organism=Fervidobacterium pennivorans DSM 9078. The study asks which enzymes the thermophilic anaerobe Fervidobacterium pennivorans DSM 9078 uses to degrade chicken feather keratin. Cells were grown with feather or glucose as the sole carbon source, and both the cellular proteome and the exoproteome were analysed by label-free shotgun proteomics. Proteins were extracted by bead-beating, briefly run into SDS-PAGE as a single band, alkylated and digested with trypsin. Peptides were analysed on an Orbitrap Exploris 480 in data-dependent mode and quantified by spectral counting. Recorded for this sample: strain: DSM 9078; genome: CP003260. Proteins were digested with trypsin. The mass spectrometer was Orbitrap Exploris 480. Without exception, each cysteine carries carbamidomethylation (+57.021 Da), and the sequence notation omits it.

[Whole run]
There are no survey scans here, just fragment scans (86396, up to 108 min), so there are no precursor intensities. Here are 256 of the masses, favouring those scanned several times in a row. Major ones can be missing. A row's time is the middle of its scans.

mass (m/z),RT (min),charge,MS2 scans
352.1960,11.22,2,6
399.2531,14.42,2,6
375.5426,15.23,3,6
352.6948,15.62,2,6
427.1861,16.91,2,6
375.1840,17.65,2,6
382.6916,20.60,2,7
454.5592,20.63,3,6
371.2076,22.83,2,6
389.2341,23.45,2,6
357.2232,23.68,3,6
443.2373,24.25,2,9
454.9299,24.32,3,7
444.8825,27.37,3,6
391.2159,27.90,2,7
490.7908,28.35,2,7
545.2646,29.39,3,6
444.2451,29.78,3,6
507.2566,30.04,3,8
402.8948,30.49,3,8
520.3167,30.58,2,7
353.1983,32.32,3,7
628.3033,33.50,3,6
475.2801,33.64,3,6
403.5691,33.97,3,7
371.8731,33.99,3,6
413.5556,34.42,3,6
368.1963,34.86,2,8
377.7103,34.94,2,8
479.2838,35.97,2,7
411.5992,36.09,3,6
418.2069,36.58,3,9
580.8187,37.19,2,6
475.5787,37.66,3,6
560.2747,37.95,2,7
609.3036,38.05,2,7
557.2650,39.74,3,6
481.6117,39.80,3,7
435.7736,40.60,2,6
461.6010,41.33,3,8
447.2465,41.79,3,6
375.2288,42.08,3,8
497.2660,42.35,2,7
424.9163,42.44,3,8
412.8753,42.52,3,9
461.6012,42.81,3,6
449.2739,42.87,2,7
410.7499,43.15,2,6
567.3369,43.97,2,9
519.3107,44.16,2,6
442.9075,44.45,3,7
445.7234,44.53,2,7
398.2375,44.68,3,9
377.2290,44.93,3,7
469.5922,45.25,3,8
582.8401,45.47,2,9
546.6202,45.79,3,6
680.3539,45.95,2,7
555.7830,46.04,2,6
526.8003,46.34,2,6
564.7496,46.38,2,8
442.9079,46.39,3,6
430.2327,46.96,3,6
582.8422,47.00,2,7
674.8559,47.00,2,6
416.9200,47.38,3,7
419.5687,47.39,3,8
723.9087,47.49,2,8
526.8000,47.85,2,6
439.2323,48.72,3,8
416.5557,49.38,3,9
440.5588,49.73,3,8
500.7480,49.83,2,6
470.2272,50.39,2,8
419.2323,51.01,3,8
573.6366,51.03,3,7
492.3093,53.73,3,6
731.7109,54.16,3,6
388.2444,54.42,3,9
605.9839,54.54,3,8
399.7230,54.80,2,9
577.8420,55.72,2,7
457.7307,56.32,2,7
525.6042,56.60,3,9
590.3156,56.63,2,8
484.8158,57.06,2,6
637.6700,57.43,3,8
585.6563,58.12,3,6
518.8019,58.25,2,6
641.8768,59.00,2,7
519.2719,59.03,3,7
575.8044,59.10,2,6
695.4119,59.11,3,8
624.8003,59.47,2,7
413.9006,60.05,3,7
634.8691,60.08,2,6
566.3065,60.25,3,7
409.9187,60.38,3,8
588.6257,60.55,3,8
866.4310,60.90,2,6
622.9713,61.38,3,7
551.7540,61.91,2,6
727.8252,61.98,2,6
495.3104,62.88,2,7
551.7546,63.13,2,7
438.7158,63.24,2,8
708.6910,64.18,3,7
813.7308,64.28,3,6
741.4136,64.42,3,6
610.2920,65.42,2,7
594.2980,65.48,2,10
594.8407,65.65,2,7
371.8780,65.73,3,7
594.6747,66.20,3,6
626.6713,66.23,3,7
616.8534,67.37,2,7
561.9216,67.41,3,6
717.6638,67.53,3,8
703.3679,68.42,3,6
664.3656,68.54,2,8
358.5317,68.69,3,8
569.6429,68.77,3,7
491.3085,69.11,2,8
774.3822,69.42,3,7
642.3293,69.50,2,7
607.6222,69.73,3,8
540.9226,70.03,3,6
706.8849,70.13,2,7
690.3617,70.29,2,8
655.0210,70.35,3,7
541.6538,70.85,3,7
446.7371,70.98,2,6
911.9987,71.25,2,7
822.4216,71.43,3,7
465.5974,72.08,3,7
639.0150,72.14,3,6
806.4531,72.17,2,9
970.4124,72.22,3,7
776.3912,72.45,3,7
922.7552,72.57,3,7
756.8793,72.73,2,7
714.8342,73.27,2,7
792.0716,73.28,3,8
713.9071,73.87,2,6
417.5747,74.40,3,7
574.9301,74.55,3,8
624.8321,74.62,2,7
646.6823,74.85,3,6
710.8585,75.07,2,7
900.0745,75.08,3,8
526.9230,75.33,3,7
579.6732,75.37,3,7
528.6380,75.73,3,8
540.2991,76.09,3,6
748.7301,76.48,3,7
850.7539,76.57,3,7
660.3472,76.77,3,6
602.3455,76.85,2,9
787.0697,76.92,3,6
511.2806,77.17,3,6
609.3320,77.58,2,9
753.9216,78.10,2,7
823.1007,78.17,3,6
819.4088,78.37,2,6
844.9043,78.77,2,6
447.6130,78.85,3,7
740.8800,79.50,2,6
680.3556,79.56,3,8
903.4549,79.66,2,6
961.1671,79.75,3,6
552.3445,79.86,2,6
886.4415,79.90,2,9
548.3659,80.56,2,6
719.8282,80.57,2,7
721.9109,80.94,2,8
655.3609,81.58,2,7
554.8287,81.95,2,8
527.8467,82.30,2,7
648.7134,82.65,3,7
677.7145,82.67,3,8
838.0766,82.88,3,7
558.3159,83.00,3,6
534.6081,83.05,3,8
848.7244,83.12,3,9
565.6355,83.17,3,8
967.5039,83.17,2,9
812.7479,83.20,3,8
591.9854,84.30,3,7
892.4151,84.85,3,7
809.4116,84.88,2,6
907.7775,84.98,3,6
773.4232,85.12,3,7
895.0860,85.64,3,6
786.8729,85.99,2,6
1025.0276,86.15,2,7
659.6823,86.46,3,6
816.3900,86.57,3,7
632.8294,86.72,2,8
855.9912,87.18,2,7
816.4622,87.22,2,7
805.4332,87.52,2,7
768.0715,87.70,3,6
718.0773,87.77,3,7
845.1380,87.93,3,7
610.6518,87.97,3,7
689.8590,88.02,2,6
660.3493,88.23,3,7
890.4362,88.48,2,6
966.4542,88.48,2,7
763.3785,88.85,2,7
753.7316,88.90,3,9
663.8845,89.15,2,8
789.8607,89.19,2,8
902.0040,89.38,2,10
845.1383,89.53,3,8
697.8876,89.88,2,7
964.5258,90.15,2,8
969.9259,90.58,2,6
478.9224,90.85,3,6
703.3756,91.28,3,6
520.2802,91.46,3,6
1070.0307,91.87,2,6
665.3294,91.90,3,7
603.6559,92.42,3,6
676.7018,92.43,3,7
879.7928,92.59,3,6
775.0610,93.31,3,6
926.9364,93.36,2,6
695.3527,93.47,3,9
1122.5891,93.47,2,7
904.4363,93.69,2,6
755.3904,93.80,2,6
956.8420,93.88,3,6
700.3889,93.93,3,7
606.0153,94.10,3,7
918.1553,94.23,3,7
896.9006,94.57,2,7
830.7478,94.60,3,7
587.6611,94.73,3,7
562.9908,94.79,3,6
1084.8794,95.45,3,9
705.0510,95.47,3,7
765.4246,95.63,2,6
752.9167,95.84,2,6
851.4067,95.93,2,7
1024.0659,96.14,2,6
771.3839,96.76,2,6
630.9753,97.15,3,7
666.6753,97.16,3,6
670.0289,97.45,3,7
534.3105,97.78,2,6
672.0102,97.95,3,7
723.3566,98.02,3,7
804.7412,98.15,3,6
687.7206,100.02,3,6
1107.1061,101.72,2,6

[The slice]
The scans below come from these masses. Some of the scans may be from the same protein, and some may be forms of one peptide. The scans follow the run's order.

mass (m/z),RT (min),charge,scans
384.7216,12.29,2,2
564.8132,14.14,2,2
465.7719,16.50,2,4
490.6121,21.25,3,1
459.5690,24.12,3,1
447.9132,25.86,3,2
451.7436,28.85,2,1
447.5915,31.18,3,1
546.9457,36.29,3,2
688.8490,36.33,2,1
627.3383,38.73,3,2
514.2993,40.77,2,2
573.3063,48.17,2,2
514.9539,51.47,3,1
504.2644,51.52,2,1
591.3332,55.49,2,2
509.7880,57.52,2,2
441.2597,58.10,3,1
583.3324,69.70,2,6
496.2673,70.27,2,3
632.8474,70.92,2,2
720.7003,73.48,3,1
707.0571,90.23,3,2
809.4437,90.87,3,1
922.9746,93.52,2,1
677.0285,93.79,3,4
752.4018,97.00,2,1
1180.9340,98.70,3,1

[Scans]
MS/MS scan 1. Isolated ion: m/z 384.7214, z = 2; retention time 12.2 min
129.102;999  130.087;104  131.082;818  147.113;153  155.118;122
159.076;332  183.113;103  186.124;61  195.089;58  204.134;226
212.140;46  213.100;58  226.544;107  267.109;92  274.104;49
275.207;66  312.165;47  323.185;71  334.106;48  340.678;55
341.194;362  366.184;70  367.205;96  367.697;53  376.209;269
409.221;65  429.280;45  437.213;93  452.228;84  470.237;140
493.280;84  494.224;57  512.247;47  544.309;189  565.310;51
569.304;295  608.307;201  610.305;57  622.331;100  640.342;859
Proposed sequence: KAVEHGK
Confidence: 99%
Interpreted peaks:
| m/z | ion |
|---|---|
| 147.11 | y1 |
| 204.13 | y2 |
| 341.19 | y3 |
| 470.24 | y4 |
| 569.30 | y5 |
| 640.34 | y6 |
| 565.31 | b5 |
| 622.33 | b6 |
| 129.10 | y1-H2O |
| 130.09 | y1-NH3 |
| 186.12 | y2-H2O |
| 323.19 | y3-H2O |
| 452.23 | y4-H2O |
| 312.17 | y6-NH3 2+ |
| 183.11 | b2-NH3 |
| 376.21 | prec-NH3 2+ |
| 195.09 | internal HG |
| 267.11 | internal EH |
| 437.21 | internal AVEH |

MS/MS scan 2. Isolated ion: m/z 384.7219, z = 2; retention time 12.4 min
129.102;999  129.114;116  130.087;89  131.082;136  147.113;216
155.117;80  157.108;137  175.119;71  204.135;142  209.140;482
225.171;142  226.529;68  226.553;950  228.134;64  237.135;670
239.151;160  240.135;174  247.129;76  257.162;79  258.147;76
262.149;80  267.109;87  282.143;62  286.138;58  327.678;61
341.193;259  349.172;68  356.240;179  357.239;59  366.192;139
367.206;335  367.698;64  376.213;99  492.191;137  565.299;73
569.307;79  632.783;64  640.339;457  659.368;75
The same precursor as scan 1 and at about the same time. Recurring here: scan 1's b5, y1, y2, y3, y5 and y6.
Proposed sequence: KAVEHGK
Confidence: 98%
Interpreted peaks:
| m/z | ion |
|---|---|
| 147.11 | y1 |
| 204.14 | y2 |
| 341.19 | y3 |
| 569.31 | y5 |
| 640.34 | y6 |
| 565.30 | b5 |
| 129.10 | y1-H2O |
| 130.09 | y1-NH3 |
| 376.21 | prec-NH3 2+ |

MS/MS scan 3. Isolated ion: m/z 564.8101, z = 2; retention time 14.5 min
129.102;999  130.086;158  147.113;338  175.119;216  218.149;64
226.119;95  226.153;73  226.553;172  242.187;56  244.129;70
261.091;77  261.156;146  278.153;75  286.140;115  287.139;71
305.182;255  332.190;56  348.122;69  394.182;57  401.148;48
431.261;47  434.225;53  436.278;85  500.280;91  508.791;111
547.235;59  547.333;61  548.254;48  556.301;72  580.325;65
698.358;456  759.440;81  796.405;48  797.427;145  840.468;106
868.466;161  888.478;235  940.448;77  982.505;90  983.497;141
Proposed sequence: RIAANGDVANK
Confidence: 85%
Interpreted peaks:
| m/z | ion |
|---|---|
| 147.11 | y1 |
| 261.16 | y2 |
| 332.19 | y3 |
| 431.26 | y4 |
| 698.36 | b7 |
| 797.43 | b8 |
| 868.47 | b9 |
| 982.51 | b10 |
| 129.10 | y1-H2O |
| 130.09 | y1-NH3 |
| 244.13 | y2-NH3 |
| 840.47 | a9 |
| 556.30 | prec-NH3 2+ |
| 286.14 | internal DVA |

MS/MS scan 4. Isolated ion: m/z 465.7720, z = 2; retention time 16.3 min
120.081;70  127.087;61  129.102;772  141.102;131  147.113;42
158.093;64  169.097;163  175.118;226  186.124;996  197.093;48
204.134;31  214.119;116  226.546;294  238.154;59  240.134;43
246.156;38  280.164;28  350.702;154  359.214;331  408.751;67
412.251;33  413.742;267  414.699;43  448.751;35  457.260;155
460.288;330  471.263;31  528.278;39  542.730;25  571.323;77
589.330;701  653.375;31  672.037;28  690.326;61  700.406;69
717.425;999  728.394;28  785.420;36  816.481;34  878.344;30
Proposed sequence: NVKETLAR
Confidence: 99%
Interpreted peaks:
| m/z | ion |
|---|---|
| 175.12 | y1 |
| 246.16 | y2 |
| 460.29 | y4 |
| 589.33 | y5 |
| 717.43 | y6 |
| 359.21 | y6 2+ |
| 408.75 | y7 2+ |
| 214.12 | b2 |
| 158.09 | y1-NH3 |
| 571.32 | y5-H2O |
| 700.41 | y6-NH3 |
| 350.70 | y6-NH3 2+ |
| 197.09 | b2-NH3 |
| 186.12 | a2 |
| 457.26 | prec-NH3 2+ |

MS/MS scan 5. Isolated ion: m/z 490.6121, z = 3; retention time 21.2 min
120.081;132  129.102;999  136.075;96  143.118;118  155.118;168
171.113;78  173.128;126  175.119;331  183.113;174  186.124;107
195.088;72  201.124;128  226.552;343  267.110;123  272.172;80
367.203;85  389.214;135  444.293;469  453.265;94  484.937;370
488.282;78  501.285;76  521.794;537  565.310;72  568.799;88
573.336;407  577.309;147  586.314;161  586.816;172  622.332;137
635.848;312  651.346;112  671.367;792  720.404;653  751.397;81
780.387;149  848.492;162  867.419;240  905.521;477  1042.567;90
Relative to scan 2, this peptide measures about 701.39 Da heavier. Recurring here: scan 2's b5. Moved by the same mass: that scan's y1 to 848.49 (y7 here), y2 to 905.52 (y8 here).
Proposed sequence: KAVEHGKFEGLVR
Confidence: 99%
Interpreted peaks:
| m/z | ion |
|---|---|
| 175.12 | y1 |
| 444.29 | y4 |
| 573.34 | y5 |
| 720.40 | y6 |
| 848.49 | y7 |
| 905.52 | y8 |
| 453.27 | y8 2+ |
| 521.79 | y9 2+ |
| 586.31 | y10 2+ |
| 635.85 | y11 2+ |
| 671.37 | y12 2+ |
| 565.31 | b5 |
| 622.33 | b6 |
| 577.31 | y10-H2O 2+ |
| 183.11 | b2-NH3 |
| 367.20 | b7-NH3 2+ |
| 484.94 | prec-NH3 3+ |
| 143.12 | internal AV-CO |
| 171.11 | internal AV |
| 186.12 | internal GK |
| 195.09 | internal HG |
| 267.11 | internal EH |
| 120.08 | imm F |
| 586.82 | y10 2+ M+1 |
Another precursor seems to contribute: LSEYVNQK (2+, m/z 490.76): b2 201.12, y3 389.21, y4 488.28, y5 651.35, y6 780.39, y7 867.42

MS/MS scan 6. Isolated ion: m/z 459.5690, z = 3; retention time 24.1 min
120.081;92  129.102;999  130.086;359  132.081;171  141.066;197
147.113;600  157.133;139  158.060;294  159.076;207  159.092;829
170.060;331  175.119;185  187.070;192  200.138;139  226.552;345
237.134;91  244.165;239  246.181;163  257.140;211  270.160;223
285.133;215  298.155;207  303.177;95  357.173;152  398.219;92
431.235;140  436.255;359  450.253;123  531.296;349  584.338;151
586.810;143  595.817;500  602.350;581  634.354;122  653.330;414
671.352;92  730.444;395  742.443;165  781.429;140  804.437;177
Proposed sequence: ADETRPYLQGAR
Confidence: 99%
Interpreted peaks:
| m/z | ion |
|---|---|
| 175.12 | y1 |
| 303.18 | y3 |
| 431.24 | y4 |
| 804.44 | y7 |
| 531.30 | y9 2+ |
| 595.82 | y10 2+ |
| 653.33 | y11 2+ |
| 187.07 | b2 |
| 586.81 | y10-H2O 2+ |
| 159.08 | a2 |

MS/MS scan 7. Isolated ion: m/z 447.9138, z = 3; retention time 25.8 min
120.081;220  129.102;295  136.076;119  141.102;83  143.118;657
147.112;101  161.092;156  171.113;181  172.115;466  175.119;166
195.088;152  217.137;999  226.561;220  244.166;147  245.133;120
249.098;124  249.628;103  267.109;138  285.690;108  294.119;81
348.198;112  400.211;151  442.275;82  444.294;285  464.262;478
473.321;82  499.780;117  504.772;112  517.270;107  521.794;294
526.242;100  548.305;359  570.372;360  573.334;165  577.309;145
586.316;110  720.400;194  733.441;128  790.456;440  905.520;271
Against scan 5, the neutral mass is about 128.09 Da lighter. Shared peaks include that scan's y1, y4, y5, y6, y8, y9 2+ and y10 2+.
Proposed sequence: AVEHGKFEGLVR
Confidence: 99%
Interpreted peaks:
| m/z | ion |
|---|---|
| 175.12 | y1 |
| 444.29 | y4 |
| 573.33 | y5 |
| 720.40 | y6 |
| 905.52 | y8 |
| 521.79 | y9 2+ |
| 348.20 | y9 3+ |
| 586.32 | y10 2+ |
| 171.11 | b2 |
| 577.31 | y10-H2O 2+ |
| 143.12 | a2 |
| 120.08 | imm F |

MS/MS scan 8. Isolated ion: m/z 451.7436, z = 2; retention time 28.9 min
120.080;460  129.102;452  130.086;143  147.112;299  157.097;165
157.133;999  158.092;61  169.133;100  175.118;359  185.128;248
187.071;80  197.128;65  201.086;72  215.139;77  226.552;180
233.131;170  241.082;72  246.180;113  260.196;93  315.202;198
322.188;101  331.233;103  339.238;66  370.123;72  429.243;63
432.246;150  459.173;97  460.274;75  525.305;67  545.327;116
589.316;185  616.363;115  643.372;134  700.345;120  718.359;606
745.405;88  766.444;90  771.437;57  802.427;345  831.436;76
Proposed sequence: ALEEEALK
Confidence: 99%
Interpreted peaks:
| m/z | ion |
|---|---|
| 147.11 | y1 |
| 260.20 | y2 |
| 331.23 | y3 |
| 460.27 | y4 |
| 589.32 | y5 |
| 718.36 | y6 |
| 831.44 | y7 |
| 185.13 | b2 |
| 129.10 | y1-H2O |
| 130.09 | y1-NH3 |
| 700.35 | y6-H2O |
| 157.13 | a2 |
| 201.09 | internal EA |
| 459.17 | internal EEEA |
Another precursor seems to contribute: VGEALGEVK (2+, m/z 451.25): b2 157.10, y2 246.18, y4 432.25, y5 545.33, y6 616.36, y7 745.41, y8 802.43

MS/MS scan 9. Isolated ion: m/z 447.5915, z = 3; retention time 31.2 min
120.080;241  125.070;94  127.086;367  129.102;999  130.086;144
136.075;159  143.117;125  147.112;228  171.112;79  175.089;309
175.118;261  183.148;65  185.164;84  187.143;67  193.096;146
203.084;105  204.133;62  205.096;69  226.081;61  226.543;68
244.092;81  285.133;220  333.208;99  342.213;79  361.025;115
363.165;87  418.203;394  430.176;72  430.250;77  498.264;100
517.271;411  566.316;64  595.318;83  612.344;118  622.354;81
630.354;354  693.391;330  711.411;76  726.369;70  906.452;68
Proposed sequence: QGKINAVIVGADR
Confidence: 90%
Interpreted peaks:
| m/z | ion |
|---|---|
| 175.12 | y1 |
| 418.20 | y4 |
| 517.27 | y5 |
| 630.35 | y6 |
| 612.34 | b6 |
| 711.41 | b7 |
| 595.32 | b6-NH3 |
| 244.09 | internal GAD |

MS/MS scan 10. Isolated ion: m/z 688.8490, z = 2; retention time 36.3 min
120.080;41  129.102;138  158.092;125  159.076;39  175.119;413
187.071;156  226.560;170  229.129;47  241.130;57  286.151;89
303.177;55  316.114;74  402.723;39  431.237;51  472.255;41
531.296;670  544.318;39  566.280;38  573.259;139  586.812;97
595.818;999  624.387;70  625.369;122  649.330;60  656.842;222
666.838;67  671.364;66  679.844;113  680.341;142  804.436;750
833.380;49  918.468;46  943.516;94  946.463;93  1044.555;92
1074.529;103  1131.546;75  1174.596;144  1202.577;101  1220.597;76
The same neutral mass as scan 6, in a different charge state, but 12 min later. Shared peaks include that scan's b2, y1, y3, y4, y7, y9 2+ and y10 2+.
Proposed sequence: ADETRPYLQGAR
Confidence: 99%
Interpreted peaks:
| m/z | ion |
|---|---|
| 175.12 | y1 |
| 303.18 | y3 |
| 431.24 | y4 |
| 544.32 | y5 |
| 804.44 | y7 |
| 402.72 | y7 2+ |
| 531.30 | y9 2+ |
| 595.82 | y10 2+ |
| 187.07 | b2 |
| 316.11 | b3 |
| 573.26 | b5 |
| 833.38 | b7 |
| 946.46 | b8 |
| 1074.53 | b9 |
| 1131.55 | b10 |
| 566.28 | b10 2+ |
| 1202.58 | b11 |
| 158.09 | y1-NH3 |
| 229.13 | y2-NH3 |
| 286.15 | y3-NH3 |
| 943.52 | y8-NH3 |
| 472.26 | y8-NH3 2+ |
| 1044.56 | y9-NH3 |
| 586.81 | y10-H2O 2+ |
| 159.08 | a2 |
| 918.47 | a8 |
| 679.84 | prec-H2O 2+ |
| 680.34 | prec-NH3 2+ |

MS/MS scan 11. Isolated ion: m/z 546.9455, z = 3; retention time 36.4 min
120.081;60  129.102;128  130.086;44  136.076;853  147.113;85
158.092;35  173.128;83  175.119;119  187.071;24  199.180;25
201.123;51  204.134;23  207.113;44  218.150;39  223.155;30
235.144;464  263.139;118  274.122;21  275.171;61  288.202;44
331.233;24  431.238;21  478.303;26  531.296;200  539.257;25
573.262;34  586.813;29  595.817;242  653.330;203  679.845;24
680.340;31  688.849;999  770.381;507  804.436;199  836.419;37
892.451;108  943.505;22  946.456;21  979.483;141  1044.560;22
Compared with scan 6, this peptide measures about 262.13 Da heavier. Shared peaks include scan 6's y1, y4, y7, y9 2+, y10 2+ and y11 2+.
Proposed sequence: VYADETRPYLQGAR
Confidence: 99%
Interpreted peaks:
| m/z | ion |
|---|---|
| 175.12 | y1 |
| 431.24 | y4 |
| 804.44 | y7 |
| 531.30 | y9 2+ |
| 595.82 | y10 2+ |
| 653.33 | y11 2+ |
| 688.85 | y12 2+ |
| 770.38 | y13 2+ |
| 263.14 | b2 |
| 158.09 | y1-NH3 |
| 943.51 | y8-NH3 |
| 1044.56 | y9-NH3 |
| 586.81 | y10-H2O 2+ |
| 679.85 | y12-H2O 2+ |
| 680.34 | y12-NH3 2+ |
| 539.26 | b9-H2O 2+ |
| 235.14 | a2 |
| 187.07 | internal AD |
| 136.08 | imm Y |
Another precursor seems to contribute: LSGNNEFLAK (2+, m/z 546.79): y1 147.11, b2 201.12, y2 218.15, y3 331.23, y4 478.30, y8 892.45, b9 946.46, y9 979.48

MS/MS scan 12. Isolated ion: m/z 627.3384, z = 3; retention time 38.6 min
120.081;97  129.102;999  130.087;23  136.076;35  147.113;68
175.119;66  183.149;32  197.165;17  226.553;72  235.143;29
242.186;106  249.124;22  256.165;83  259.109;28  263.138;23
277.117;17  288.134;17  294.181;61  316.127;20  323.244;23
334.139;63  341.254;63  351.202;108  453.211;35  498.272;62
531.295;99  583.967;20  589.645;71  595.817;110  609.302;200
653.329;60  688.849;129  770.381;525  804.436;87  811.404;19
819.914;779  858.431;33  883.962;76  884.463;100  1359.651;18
Against scan 11, this peptide measures about 241.18 Da heavier. Shared peaks include scan 11's y1, y7, y9 2+, y10 2+, y11 2+, y12 2+ and y13 2+.
Proposed sequence: IKVYADETRPYLQGAR
Confidence: 99%
Interpreted peaks:
| m/z | ion |
|---|---|
| 175.12 | y1 |
| 804.44 | y7 |
| 531.30 | y9 2+ |
| 595.82 | y10 2+ |
| 653.33 | y11 2+ |
| 688.85 | y12 2+ |
| 770.38 | y13 2+ |
| 819.91 | y14 2+ |
| 883.96 | y15 2+ |
| 589.65 | y15 3+ |
| 242.19 | b2 |
| 341.25 | b3 |
| 811.40 | y14-NH3 2+ |
| 323.24 | b3-H2O |
| 235.14 | internal VY-CO |
| 263.14 | internal VY |
| 136.08 | imm Y |
| 884.46 | y15 2+ M+1 |

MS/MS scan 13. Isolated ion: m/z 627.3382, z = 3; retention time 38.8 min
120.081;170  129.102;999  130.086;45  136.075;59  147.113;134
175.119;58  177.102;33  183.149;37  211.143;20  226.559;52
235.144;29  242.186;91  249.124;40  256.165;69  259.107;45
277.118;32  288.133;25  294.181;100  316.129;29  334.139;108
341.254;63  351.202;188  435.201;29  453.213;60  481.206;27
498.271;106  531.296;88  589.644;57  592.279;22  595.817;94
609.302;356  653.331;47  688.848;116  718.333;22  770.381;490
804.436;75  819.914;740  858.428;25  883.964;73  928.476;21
The same precursor as scan 12 and at about the same time. Recurring here: that scan's y9 2+, y10 2+, y11 2+, y12 2+, y13 2+, y14 2+, y15 2+ and y15 3+.
Proposed sequence: IKVYADETRPYLQGAR
Confidence: 99%
Interpreted peaks:
| m/z | ion |
|---|---|
| 175.12 | y1 |
| 804.44 | y7 |
| 531.30 | y9 2+ |
| 595.82 | y10 2+ |
| 653.33 | y11 2+ |
| 688.85 | y12 2+ |
| 770.38 | y13 2+ |
| 819.91 | y14 2+ |
| 883.96 | y15 2+ |
| 589.64 | y15 3+ |
| 242.19 | b2 |
| 341.25 | b3 |
| 136.08 | imm Y |

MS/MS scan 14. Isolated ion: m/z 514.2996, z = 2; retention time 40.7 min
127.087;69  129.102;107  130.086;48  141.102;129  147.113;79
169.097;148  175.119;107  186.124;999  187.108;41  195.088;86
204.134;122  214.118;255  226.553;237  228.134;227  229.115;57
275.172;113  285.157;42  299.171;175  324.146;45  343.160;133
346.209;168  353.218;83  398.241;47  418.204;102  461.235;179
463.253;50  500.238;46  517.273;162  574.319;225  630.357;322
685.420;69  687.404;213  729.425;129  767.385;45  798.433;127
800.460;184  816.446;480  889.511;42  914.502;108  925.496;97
Against scan 9, the neutral mass is about 313.17 Da lighter. The peaks in common include scan 9's y1, y4, y5 and y6. Shifted by that mass: scan 9's b6 to 299.17 (b3 here), b7 to 398.24 (b4 here).
Proposed sequence: INAVIVGADR
Confidence: 99%
Interpreted peaks:
| m/z | ion |
|---|---|
| 175.12 | y1 |
| 418.20 | y4 |
| 517.27 | y5 |
| 630.36 | y6 |
| 729.43 | y7 |
| 800.46 | y8 |
| 914.50 | y9 |
| 228.13 | b2 |
| 299.17 | b3 |
| 398.24 | b4 |
| 285.16 | internal NAV |
Another precursor seems to contribute: NVEIIDAAGK (2+, m/z 515.28): y1 147.11, y2 204.13, b2 214.12, y3 275.17, b3 343.16, y4 346.21, y5 461.24, y6 574.32, y7 687.40, y8 816.45

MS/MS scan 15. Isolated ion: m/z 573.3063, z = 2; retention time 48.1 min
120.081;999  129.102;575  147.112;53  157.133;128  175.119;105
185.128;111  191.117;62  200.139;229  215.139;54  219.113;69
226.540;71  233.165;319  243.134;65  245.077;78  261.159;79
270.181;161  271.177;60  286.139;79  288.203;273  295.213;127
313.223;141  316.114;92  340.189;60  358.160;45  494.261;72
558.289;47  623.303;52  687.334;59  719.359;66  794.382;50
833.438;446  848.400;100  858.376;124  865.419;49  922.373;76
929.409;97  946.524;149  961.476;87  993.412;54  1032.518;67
Proposed sequence: IAIEDIETNK
Confidence: 90%
Interpreted peaks:
| m/z | ion |
|---|---|
| 147.11 | y1 |
| 261.16 | y2 |
| 719.36 | y6 |
| 848.40 | y7 |
| 961.48 | y8 |
| 1032.52 | y9 |
| 185.13 | b2 |
| 129.10 | y1-H2O |
| 157.13 | a2 |

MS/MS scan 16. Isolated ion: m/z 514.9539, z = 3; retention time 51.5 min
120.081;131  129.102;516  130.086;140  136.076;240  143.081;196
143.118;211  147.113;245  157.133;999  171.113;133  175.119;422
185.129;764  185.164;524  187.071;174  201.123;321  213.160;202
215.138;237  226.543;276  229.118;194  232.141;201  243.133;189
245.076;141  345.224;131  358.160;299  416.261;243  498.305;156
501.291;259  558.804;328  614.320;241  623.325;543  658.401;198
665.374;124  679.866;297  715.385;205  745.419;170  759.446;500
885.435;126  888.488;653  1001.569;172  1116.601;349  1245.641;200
Against scan 15, the neutral mass is about 397.24 Da heavier. The peaks in common include that scan's b2. Moved by the same mass: that scan's y2 to 658.40 (y6 here), y6 to 1116.60 (y10 here), y7 to 1245.64 (y11 here).
Proposed sequence: IAIEDIETNKAIGR
Confidence: 99%
Interpreted peaks:
| m/z | ion |
|---|---|
| 175.12 | y1 |
| 232.14 | y2 |
| 345.22 | y3 |
| 416.26 | y4 |
| 658.40 | y6 |
| 759.45 | y7 |
| 888.49 | y8 |
| 1001.57 | y9 |
| 501.29 | y9 2+ |
| 1116.60 | y10 |
| 558.80 | y10 2+ |
| 1245.64 | y11 |
| 623.33 | y11 2+ |
| 679.87 | y12 2+ |
| 715.39 | y13 2+ |
| 185.13 | b2 |
| 614.32 | y11-H2O 2+ |
| 157.13 | a2 |
| 143.12 | internal IG-CO |
| 171.11 | internal IG |
| 201.12 | internal DI-CO |
| 215.14 | internal IE-CO |
| 229.12 | internal DI |
| 243.13 | internal IE |
| 245.08 | internal ED |
| 358.16 | internal IED |

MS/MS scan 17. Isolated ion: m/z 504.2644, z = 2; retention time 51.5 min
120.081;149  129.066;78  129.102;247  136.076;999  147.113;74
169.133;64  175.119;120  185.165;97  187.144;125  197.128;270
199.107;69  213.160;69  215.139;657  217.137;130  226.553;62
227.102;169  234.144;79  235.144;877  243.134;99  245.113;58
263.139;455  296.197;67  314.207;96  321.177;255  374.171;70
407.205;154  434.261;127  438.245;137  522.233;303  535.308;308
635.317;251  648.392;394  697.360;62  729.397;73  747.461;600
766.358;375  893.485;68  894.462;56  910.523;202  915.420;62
Proposed sequence: LTAWELM[+15.9949]K
Confidence: 90%
Interpreted peaks:
| m/z | ion |
|---|---|
| 147.11 | y1 |
| 215.14 | b2 |
| 129.10 | y1-H2O |
| 729.40 | y6-CH4SO |
| 197.13 | b2-H2O |
| 187.14 | a2 |
Another precursor seems to contribute: EIMIDTMR (2+, m/z 504.75): y1 175.12, b2 243.13, y3 407.21, y4 522.23, y5 635.32, y6 766.36

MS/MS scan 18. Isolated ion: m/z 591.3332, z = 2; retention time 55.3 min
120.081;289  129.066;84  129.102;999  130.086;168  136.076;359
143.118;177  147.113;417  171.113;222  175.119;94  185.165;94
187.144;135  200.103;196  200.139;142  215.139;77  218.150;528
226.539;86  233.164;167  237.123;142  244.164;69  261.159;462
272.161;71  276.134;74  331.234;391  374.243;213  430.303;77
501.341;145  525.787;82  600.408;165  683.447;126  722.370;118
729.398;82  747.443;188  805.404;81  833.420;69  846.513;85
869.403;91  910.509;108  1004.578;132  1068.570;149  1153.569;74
Proposed sequence: IGTYM[+15.9949]VAVLAK
Confidence: 99%
Interpreted peaks:
| m/z | ion |
|---|---|
| 147.11 | y1 |
| 218.15 | y2 |
| 331.23 | y3 |
| 430.30 | y4 |
| 501.34 | y5 |
| 600.41 | y6 |
| 747.44 | y7 |
| 910.51 | y8 |
| 1068.57 | y10 |
| 171.11 | b2 |
| 272.16 | b3 |
| 129.10 | y1-H2O |
| 130.09 | y1-NH3 |
| 200.14 | y2-H2O |
| 683.45 | y7-CH4SO |
| 846.51 | y8-CH4SO |
| 1004.58 | y10-CH4SO |
| 525.79 | y10-H2O 2+ |
| 833.42 | b8-H2O |
| 143.12 | a2 |
| 244.16 | a3 |
| 136.08 | imm Y |

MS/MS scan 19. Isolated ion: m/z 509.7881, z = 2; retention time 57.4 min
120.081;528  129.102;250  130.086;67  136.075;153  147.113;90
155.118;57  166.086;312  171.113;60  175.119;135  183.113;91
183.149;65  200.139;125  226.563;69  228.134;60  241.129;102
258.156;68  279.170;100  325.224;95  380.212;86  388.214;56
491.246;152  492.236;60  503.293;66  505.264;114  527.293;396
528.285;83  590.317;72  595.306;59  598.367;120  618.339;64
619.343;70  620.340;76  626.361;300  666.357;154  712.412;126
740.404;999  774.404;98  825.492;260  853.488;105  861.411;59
Proposed sequence: TRPTAVNLF
Confidence: 99%
Interpreted peaks:
| m/z | ion |
|---|---|
| 166.09 | y1 |
| 279.17 | y2 |
| 258.16 | b2 |
| 527.29 | b5 |
| 626.36 | b6 |
| 740.40 | b7 |
| 853.49 | b8 |
| 241.13 | b2-NH3 |
| 598.37 | a6 |
| 712.41 | a7 |
| 825.49 | a8 |
| 171.11 | internal AV |
| 200.14 | internal NL-CO |
| 228.13 | internal NL |
| 120.08 | imm F |

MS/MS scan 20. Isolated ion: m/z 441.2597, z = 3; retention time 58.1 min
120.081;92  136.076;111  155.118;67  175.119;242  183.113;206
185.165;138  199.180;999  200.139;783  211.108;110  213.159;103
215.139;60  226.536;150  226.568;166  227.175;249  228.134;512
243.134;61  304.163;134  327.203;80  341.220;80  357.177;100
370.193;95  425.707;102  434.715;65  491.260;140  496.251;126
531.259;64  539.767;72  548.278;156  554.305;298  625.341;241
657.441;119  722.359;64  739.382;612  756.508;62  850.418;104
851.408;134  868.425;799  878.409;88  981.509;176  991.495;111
Proposed sequence: IGTYMVAVLAKR
Confidence: 90%
Interpreted peaks:
| m/z | ion |
|---|---|
| 175.12 | y1 |
| 657.44 | y6 |
| 756.51 | y7 |
| 136.08 | imm Y |
Another precursor seems to contribute: LLNLENALHER (3+, m/z 441.25): b2 227.18, y2 304.16, b3 341.22, y4 554.31, y5 625.34, y6 739.38, y7 868.43, y8 981.51

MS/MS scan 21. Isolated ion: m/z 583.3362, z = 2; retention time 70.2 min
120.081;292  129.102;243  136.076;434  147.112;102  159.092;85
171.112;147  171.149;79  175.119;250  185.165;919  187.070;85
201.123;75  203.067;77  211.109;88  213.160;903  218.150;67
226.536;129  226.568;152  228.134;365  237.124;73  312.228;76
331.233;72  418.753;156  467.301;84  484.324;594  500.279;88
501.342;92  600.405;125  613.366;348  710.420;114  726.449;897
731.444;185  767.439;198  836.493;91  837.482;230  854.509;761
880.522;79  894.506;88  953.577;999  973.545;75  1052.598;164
Relative to scan 18, this peptide measures about 15.99 Da lighter. Shared peaks include that scan's b2, y1, y2, y3, y5 and y6. Moved by the same mass: scan 18's y7 to 731.44, y8 to 894.51, y10 to 1052.60.
Proposed sequence: IGTYMVAVLAK
Confidence: 99%
Interpreted peaks:
| m/z | ion |
|---|---|
| 147.11 | y1 |
| 218.15 | y2 |
| 331.23 | y3 |
| 501.34 | y5 |
| 600.41 | y6 |
| 731.44 | y7 |
| 894.51 | y8 |
| 1052.60 | y10 |
| 171.11 | b2 |
| 129.10 | y1-H2O |
| 201.12 | y2-NH3 |
| 136.08 | imm Y |
Another precursor seems to contribute: IVVQLEPVIR (2+, m/z 583.37): y1 175.12, b2 213.16, b3 312.23, y4 484.32, y5 613.37, y6 726.45, y7 854.51, y8 953.58

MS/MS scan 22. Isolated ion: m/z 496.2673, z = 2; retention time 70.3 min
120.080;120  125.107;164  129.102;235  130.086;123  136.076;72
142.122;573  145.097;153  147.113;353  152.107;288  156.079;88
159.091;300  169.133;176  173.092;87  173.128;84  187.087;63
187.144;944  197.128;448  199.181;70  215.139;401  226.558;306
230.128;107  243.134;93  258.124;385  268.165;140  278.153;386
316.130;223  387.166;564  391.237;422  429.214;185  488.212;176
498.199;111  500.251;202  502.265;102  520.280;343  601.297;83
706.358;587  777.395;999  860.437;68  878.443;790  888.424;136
Proposed sequence: LTAWELMK
Confidence: 99%
Interpreted peaks:
| m/z | ion |
|---|---|
| 147.11 | y1 |
| 278.15 | y2 |
| 391.24 | y3 |
| 520.28 | y4 |
| 706.36 | y5 |
| 777.40 | y6 |
| 878.44 | y7 |
| 215.14 | b2 |
| 601.30 | b5 |
| 129.10 | y1-H2O |
| 130.09 | y1-NH3 |
| 502.27 | y4-H2O |
| 860.44 | y7-H2O |
| 197.13 | b2-H2O |
| 268.17 | b3-H2O |
| 187.14 | a2 |
| 145.10 | internal TA-CO |
| 173.09 | internal TA |
| 230.13 | internal AW-CO |
| 243.13 | internal EL |
| 258.12 | internal AW |
| 316.13 | internal WE |
| 387.17 | internal AWE |
| 429.21 | internal WEL |
| 488.21 | internal TAWE |
| 500.25 | internal AWEL |
| 159.09 | imm W |

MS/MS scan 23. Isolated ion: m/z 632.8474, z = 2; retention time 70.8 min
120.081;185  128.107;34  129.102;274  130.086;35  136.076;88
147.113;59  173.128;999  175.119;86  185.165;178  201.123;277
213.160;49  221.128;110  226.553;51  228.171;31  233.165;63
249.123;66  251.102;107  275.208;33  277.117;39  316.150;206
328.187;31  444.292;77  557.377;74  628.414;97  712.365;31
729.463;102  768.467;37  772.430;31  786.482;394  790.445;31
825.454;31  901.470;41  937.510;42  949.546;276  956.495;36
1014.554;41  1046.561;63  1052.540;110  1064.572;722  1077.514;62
Proposed sequence: TVDYGTALGVLR
Confidence: 99%
Interpreted peaks:
| m/z | ion |
|---|---|
| 175.12 | y1 |
| 444.29 | y4 |
| 557.38 | y5 |
| 628.41 | y6 |
| 729.46 | y7 |
| 786.48 | y8 |
| 949.55 | y9 |
| 1064.57 | y10 |
| 201.12 | b2 |
| 316.15 | b3 |
| 768.47 | y8-H2O |
| 1046.56 | y10-H2O |
| 173.13 | a2 |
| 185.17 | internal VL-CO |
| 213.16 | internal VL |
| 136.08 | imm Y |

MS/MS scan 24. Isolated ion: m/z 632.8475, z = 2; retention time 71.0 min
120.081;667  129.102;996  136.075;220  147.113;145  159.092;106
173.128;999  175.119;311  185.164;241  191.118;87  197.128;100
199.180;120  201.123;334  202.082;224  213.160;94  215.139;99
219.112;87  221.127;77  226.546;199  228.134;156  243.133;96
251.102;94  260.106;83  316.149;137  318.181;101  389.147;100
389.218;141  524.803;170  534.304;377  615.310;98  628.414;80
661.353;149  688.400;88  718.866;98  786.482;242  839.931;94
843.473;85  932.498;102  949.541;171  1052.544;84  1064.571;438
The same precursor as scan 23 and at about the same time. Shared peaks include scan 23's b2, b3, y1, y6, y8, y9 and y10.
Proposed sequence: TVDYGTALGVLR
Confidence: 85%
Interpreted peaks:
| m/z | ion |
|---|---|
| 175.12 | y1 |
| 628.41 | y6 |
| 786.48 | y8 |
| 949.54 | y9 |
| 1064.57 | y10 |
| 201.12 | b2 |
| 316.15 | b3 |
| 173.13 | a2 |
| 136.08 | imm Y |

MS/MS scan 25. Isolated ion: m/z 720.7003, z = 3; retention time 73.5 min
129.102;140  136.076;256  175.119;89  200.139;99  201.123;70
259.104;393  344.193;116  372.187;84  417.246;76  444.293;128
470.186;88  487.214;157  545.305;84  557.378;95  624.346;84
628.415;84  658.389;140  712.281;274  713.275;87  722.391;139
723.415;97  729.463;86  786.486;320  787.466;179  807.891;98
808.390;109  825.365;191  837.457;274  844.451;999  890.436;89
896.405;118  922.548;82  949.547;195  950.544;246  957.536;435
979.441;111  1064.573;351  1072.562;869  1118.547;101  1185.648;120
Compared with scan 24, the neutral mass is about 895.40 Da heavier. Recurring here: that scan's y1, y6, y8, y9 and y10.
Proposed sequence: THCNAGALATVDYGTALGVLR
Confidence: 99%
Interpreted peaks:
| m/z | ion |
|---|---|
| 175.12 | y1 |
| 444.29 | y4 |
| 557.38 | y5 |
| 628.42 | y6 |
| 729.46 | y7 |
| 786.49 | y8 |
| 949.55 | y9 |
| 1064.57 | y10 |
| 712.28 | b7 |
| 825.37 | b8 |
| 896.41 | b9 |
| 979.44 | b10-H2O |
| 136.08 | imm Y |

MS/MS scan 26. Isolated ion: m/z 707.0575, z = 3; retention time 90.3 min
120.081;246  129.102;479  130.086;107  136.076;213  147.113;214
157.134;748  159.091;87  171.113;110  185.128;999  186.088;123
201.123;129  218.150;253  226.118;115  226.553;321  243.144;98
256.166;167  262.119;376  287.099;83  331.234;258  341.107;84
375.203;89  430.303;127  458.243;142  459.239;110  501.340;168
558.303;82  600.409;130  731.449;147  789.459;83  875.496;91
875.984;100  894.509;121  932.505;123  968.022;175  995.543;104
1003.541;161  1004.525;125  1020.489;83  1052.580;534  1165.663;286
Compared with scan 21, the neutral mass is about 953.49 Da heavier. The peaks in common include that scan's y1, y2, y3, y5, y6, y7, y8 and y10.
Proposed sequence: IAANGDVANKIGTYMVAVLAK
Confidence: 99%
Interpreted peaks:
| m/z | ion |
|---|---|
| 147.11 | y1 |
| 218.15 | y2 |
| 331.23 | y3 |
| 430.30 | y4 |
| 501.34 | y5 |
| 600.41 | y6 |
| 731.45 | y7 |
| 894.51 | y8 |
| 1052.58 | y10 |
| 1165.66 | y11 |
| 789.46 | y15 2+ |
| 932.51 | y18 2+ |
| 968.02 | y19 2+ |
| 1003.54 | y20 2+ |
| 185.13 | b2 |
| 256.17 | b3 |
| 129.10 | y1-H2O |
| 130.09 | y1-NH3 |
| 201.12 | y2-NH3 |
| 157.13 | a2 |
| 171.11 | internal VA |
| 186.09 | internal AN |
| 243.14 | internal NK |
| 287.10 | internal NGD |
| 136.08 | imm Y |

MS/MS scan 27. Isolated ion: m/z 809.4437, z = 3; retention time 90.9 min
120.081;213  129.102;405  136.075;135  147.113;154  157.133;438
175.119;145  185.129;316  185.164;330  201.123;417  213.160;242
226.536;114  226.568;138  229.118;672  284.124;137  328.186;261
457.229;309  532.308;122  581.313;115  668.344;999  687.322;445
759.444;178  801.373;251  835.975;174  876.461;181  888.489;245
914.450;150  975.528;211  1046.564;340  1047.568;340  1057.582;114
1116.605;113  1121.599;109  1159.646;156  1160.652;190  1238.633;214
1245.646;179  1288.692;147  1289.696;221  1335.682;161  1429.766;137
Against scan 16, the neutral mass is about 883.47 Da heavier. The peaks in common include that scan's y1, y7, y8, y10 and y11. Moved by the same mass, divided by the ion's charge: scan 16's y12 2+ to 1121.60 (y20 2+ here).
Proposed sequence: ALEEEALKIAIEDIETNKAIGR
Confidence: 90%
Interpreted peaks:
| m/z | ion |
|---|---|
| 175.12 | y1 |
| 759.44 | y7 |
| 888.49 | y8 |
| 1116.61 | y10 |
| 1245.65 | y11 |
| 1429.77 | y13 |
| 835.98 | y15 2+ |
| 1121.60 | y20 2+ |
| 185.13 | b2 |
| 157.13 | a2 |

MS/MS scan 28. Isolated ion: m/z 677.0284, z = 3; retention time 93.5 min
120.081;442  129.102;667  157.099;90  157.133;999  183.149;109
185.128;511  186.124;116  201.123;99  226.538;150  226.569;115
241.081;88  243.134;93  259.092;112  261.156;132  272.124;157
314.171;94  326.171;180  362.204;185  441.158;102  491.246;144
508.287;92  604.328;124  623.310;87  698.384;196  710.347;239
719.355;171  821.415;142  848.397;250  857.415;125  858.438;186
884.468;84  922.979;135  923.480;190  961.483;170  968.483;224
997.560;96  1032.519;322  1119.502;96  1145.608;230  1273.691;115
Compared with scan 27, this peptide measures about 397.25 Da lighter. Recurring here: scan 27's b2. Shifted by that mass: scan 27's y7 to 362.20 (y3 here), y8 to 491.25 (y4 here), y10 to 719.36 (y6 here), y11 to 848.40 (y7 here), y13 to 1032.52 (y9 here).
Proposed sequence: ALEEEALKIAIEDIETNK
Confidence: 99%
Interpreted peaks:
| m/z | ion |
|---|---|
| 261.16 | y2 |
| 362.20 | y3 |
| 491.25 | y4 |
| 604.33 | y5 |
| 719.36 | y6 |
| 848.40 | y7 |
| 961.48 | y8 |
| 1032.52 | y9 |
| 1145.61 | y10 |
| 1273.69 | y11 |
| 922.98 | y16 2+ |
| 185.13 | b2 |
| 314.17 | b3 |
| 884.47 | b8 |
| 997.56 | b9 |
| 129.10 | y1-H2O |
| 157.13 | a2 |
| 241.08 | internal EE-H2O |
| 243.13 | internal LE |
| 259.09 | internal EE |
| 923.48 | y16 2+ M+1 |

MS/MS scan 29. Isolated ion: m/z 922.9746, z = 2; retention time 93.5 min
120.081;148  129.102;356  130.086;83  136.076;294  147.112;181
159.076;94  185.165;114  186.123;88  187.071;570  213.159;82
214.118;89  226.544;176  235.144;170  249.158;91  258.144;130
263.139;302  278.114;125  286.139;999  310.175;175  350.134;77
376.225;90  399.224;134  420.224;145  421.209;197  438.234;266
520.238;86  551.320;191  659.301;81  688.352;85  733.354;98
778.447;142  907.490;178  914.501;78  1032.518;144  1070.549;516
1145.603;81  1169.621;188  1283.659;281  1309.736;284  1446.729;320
Proposed sequence: EEEALKIAIEDIETNK
Confidence: 60%
Interpreted peaks:
| m/z | ion |
|---|---|
| 147.11 | y1 |
| 1032.52 | y9 |
| 1145.60 | y10 |
| 129.10 | y1-H2O |
| 130.09 | y1-NH3 |

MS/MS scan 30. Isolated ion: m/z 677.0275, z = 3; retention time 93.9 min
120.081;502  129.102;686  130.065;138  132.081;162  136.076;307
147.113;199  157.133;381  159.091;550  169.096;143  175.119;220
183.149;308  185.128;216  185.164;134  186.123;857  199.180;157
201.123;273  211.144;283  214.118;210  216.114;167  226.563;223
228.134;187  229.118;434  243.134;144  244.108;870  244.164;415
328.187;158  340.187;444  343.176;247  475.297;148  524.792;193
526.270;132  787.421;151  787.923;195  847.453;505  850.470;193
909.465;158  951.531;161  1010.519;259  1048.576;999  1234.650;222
Proposed sequence: ALEEEALKIAIEDIETNK
Confidence: 60%
Interpreted peaks:
| m/z | ion |
|---|---|
| 147.11 | y1 |
| 185.13 | b2 |
| 129.10 | y1-H2O |
| 157.13 | a2 |

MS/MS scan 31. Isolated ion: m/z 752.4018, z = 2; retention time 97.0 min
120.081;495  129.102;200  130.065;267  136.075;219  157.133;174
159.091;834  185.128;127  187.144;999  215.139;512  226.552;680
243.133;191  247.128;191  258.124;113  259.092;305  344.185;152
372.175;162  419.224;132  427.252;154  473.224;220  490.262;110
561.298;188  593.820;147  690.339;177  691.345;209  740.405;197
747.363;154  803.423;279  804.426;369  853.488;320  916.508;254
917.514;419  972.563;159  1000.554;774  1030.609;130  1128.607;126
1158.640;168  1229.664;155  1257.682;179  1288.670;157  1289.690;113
Proposed sequence: TRPTAVNLFWALD
Confidence: 70%
Interpreted peaks:
| m/z | ion |
|---|---|
| 247.13 | y2 |
| 740.41 | b7 |
| 853.49 | b8 |
| 427.25 | b8 2+ |
| 1000.55 | b9 |
| 593.82 | b10 2+ |
| 1257.68 | b11 |
| 972.56 | a9 |
| 120.08 | imm F |
| 159.09 | imm W |

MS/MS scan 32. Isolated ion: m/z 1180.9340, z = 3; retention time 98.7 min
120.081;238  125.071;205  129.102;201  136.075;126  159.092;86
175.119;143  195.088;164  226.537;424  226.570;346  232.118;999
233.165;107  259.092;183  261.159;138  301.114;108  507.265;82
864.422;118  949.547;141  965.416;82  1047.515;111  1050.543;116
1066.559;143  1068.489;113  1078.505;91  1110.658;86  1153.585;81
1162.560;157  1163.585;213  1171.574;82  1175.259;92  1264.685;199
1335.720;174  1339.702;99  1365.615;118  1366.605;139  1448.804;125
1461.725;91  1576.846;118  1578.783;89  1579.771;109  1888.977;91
Proposed sequence: HGAQLLEDGFTVLTHCNAGALATVDYGTALGVLR
Confidence: 90%
Interpreted peaks:
| m/z | ion |
|---|---|
| 175.12 | y1 |
| 949.55 | y9 |
| 1264.69 | y12 |
| 1335.72 | y13 |
| 1448.80 | y14 |
| 1576.85 | y16 |
| 195.09 | b2 |
| 507.27 | b5 |
| 864.42 | b8 |
| 1175.26 | prec-NH3 3+ |
| 120.08 | imm F |
| 136.08 | imm Y |

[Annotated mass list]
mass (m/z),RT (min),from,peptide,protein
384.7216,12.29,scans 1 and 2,KAVEHGK,mtnA
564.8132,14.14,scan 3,RIAANGDVANK,mtnA
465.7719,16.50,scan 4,NVKETLAR,mtnA
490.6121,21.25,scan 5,KAVEHGKFEGLVR,mtnA
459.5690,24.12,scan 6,ADETRPYLQGAR,mtnA
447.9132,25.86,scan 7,AVEHGKFEGLVR,mtnA
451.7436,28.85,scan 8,ALEEEALK,mtnA
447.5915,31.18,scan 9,QGKINAVIVGADR,mtnA
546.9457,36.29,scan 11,VYADETRPYLQGAR,mtnA
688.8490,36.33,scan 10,ADETRPYLQGAR,mtnA
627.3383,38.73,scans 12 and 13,IKVYADETRPYLQGAR,mtnA
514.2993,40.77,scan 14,INAVIVGADR,mtnA
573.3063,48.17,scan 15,IAIEDIETNK,mtnA
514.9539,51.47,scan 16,IAIEDIETNKAIGR,mtnA
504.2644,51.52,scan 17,LTAWELM[+15.9949]K,mtnA
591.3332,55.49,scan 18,IGTYM[+15.9949]VAVLAK,mtnA
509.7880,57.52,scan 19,TRPTAVNLF,mtnA
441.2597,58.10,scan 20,IGTYMVAVLAKR,mtnA
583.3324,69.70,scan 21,IGTYMVAVLAK,mtnA
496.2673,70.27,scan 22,LTAWELMK,mtnA
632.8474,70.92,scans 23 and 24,TVDYGTALGVLR,mtnA
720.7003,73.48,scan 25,THCNAGALATVDYGTALGVLR,mtnA
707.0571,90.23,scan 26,IAANGDVANKIGTYMVAVLAK,mtnA
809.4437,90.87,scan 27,ALEEEALKIAIEDIETNKAIGR,mtnA
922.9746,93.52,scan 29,EEEALKIAIEDIETNK (uncertain),"mtnA, if the peptide is right"
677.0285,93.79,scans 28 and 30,ALEEEALKIAIEDIETNK,mtnA
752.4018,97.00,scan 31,TRPTAVNLFWALD (uncertain),"mtnA, if the peptide is right"
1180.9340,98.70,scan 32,HGAQLLEDGFTVLTHCNAGALATVDYGTALGVLR,mtnA

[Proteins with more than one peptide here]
- Scans 1, 2, 3, 4, 5, 6, 7, 8, 9, 10, 11, 12, 13, 14, 15, 16, 17, 18, 19, 20, 21, 22, 23, 24, 25, 26, 27, 28 and 32: 23 peptides of Methylthioribose-1-phosphate isomerase (mtnA, H9U9M0). These scans cover residues 91-107, 116-184, 193-216 and 235-269 of its 357 residues. Scans 29, 30 and 31 may belong here too.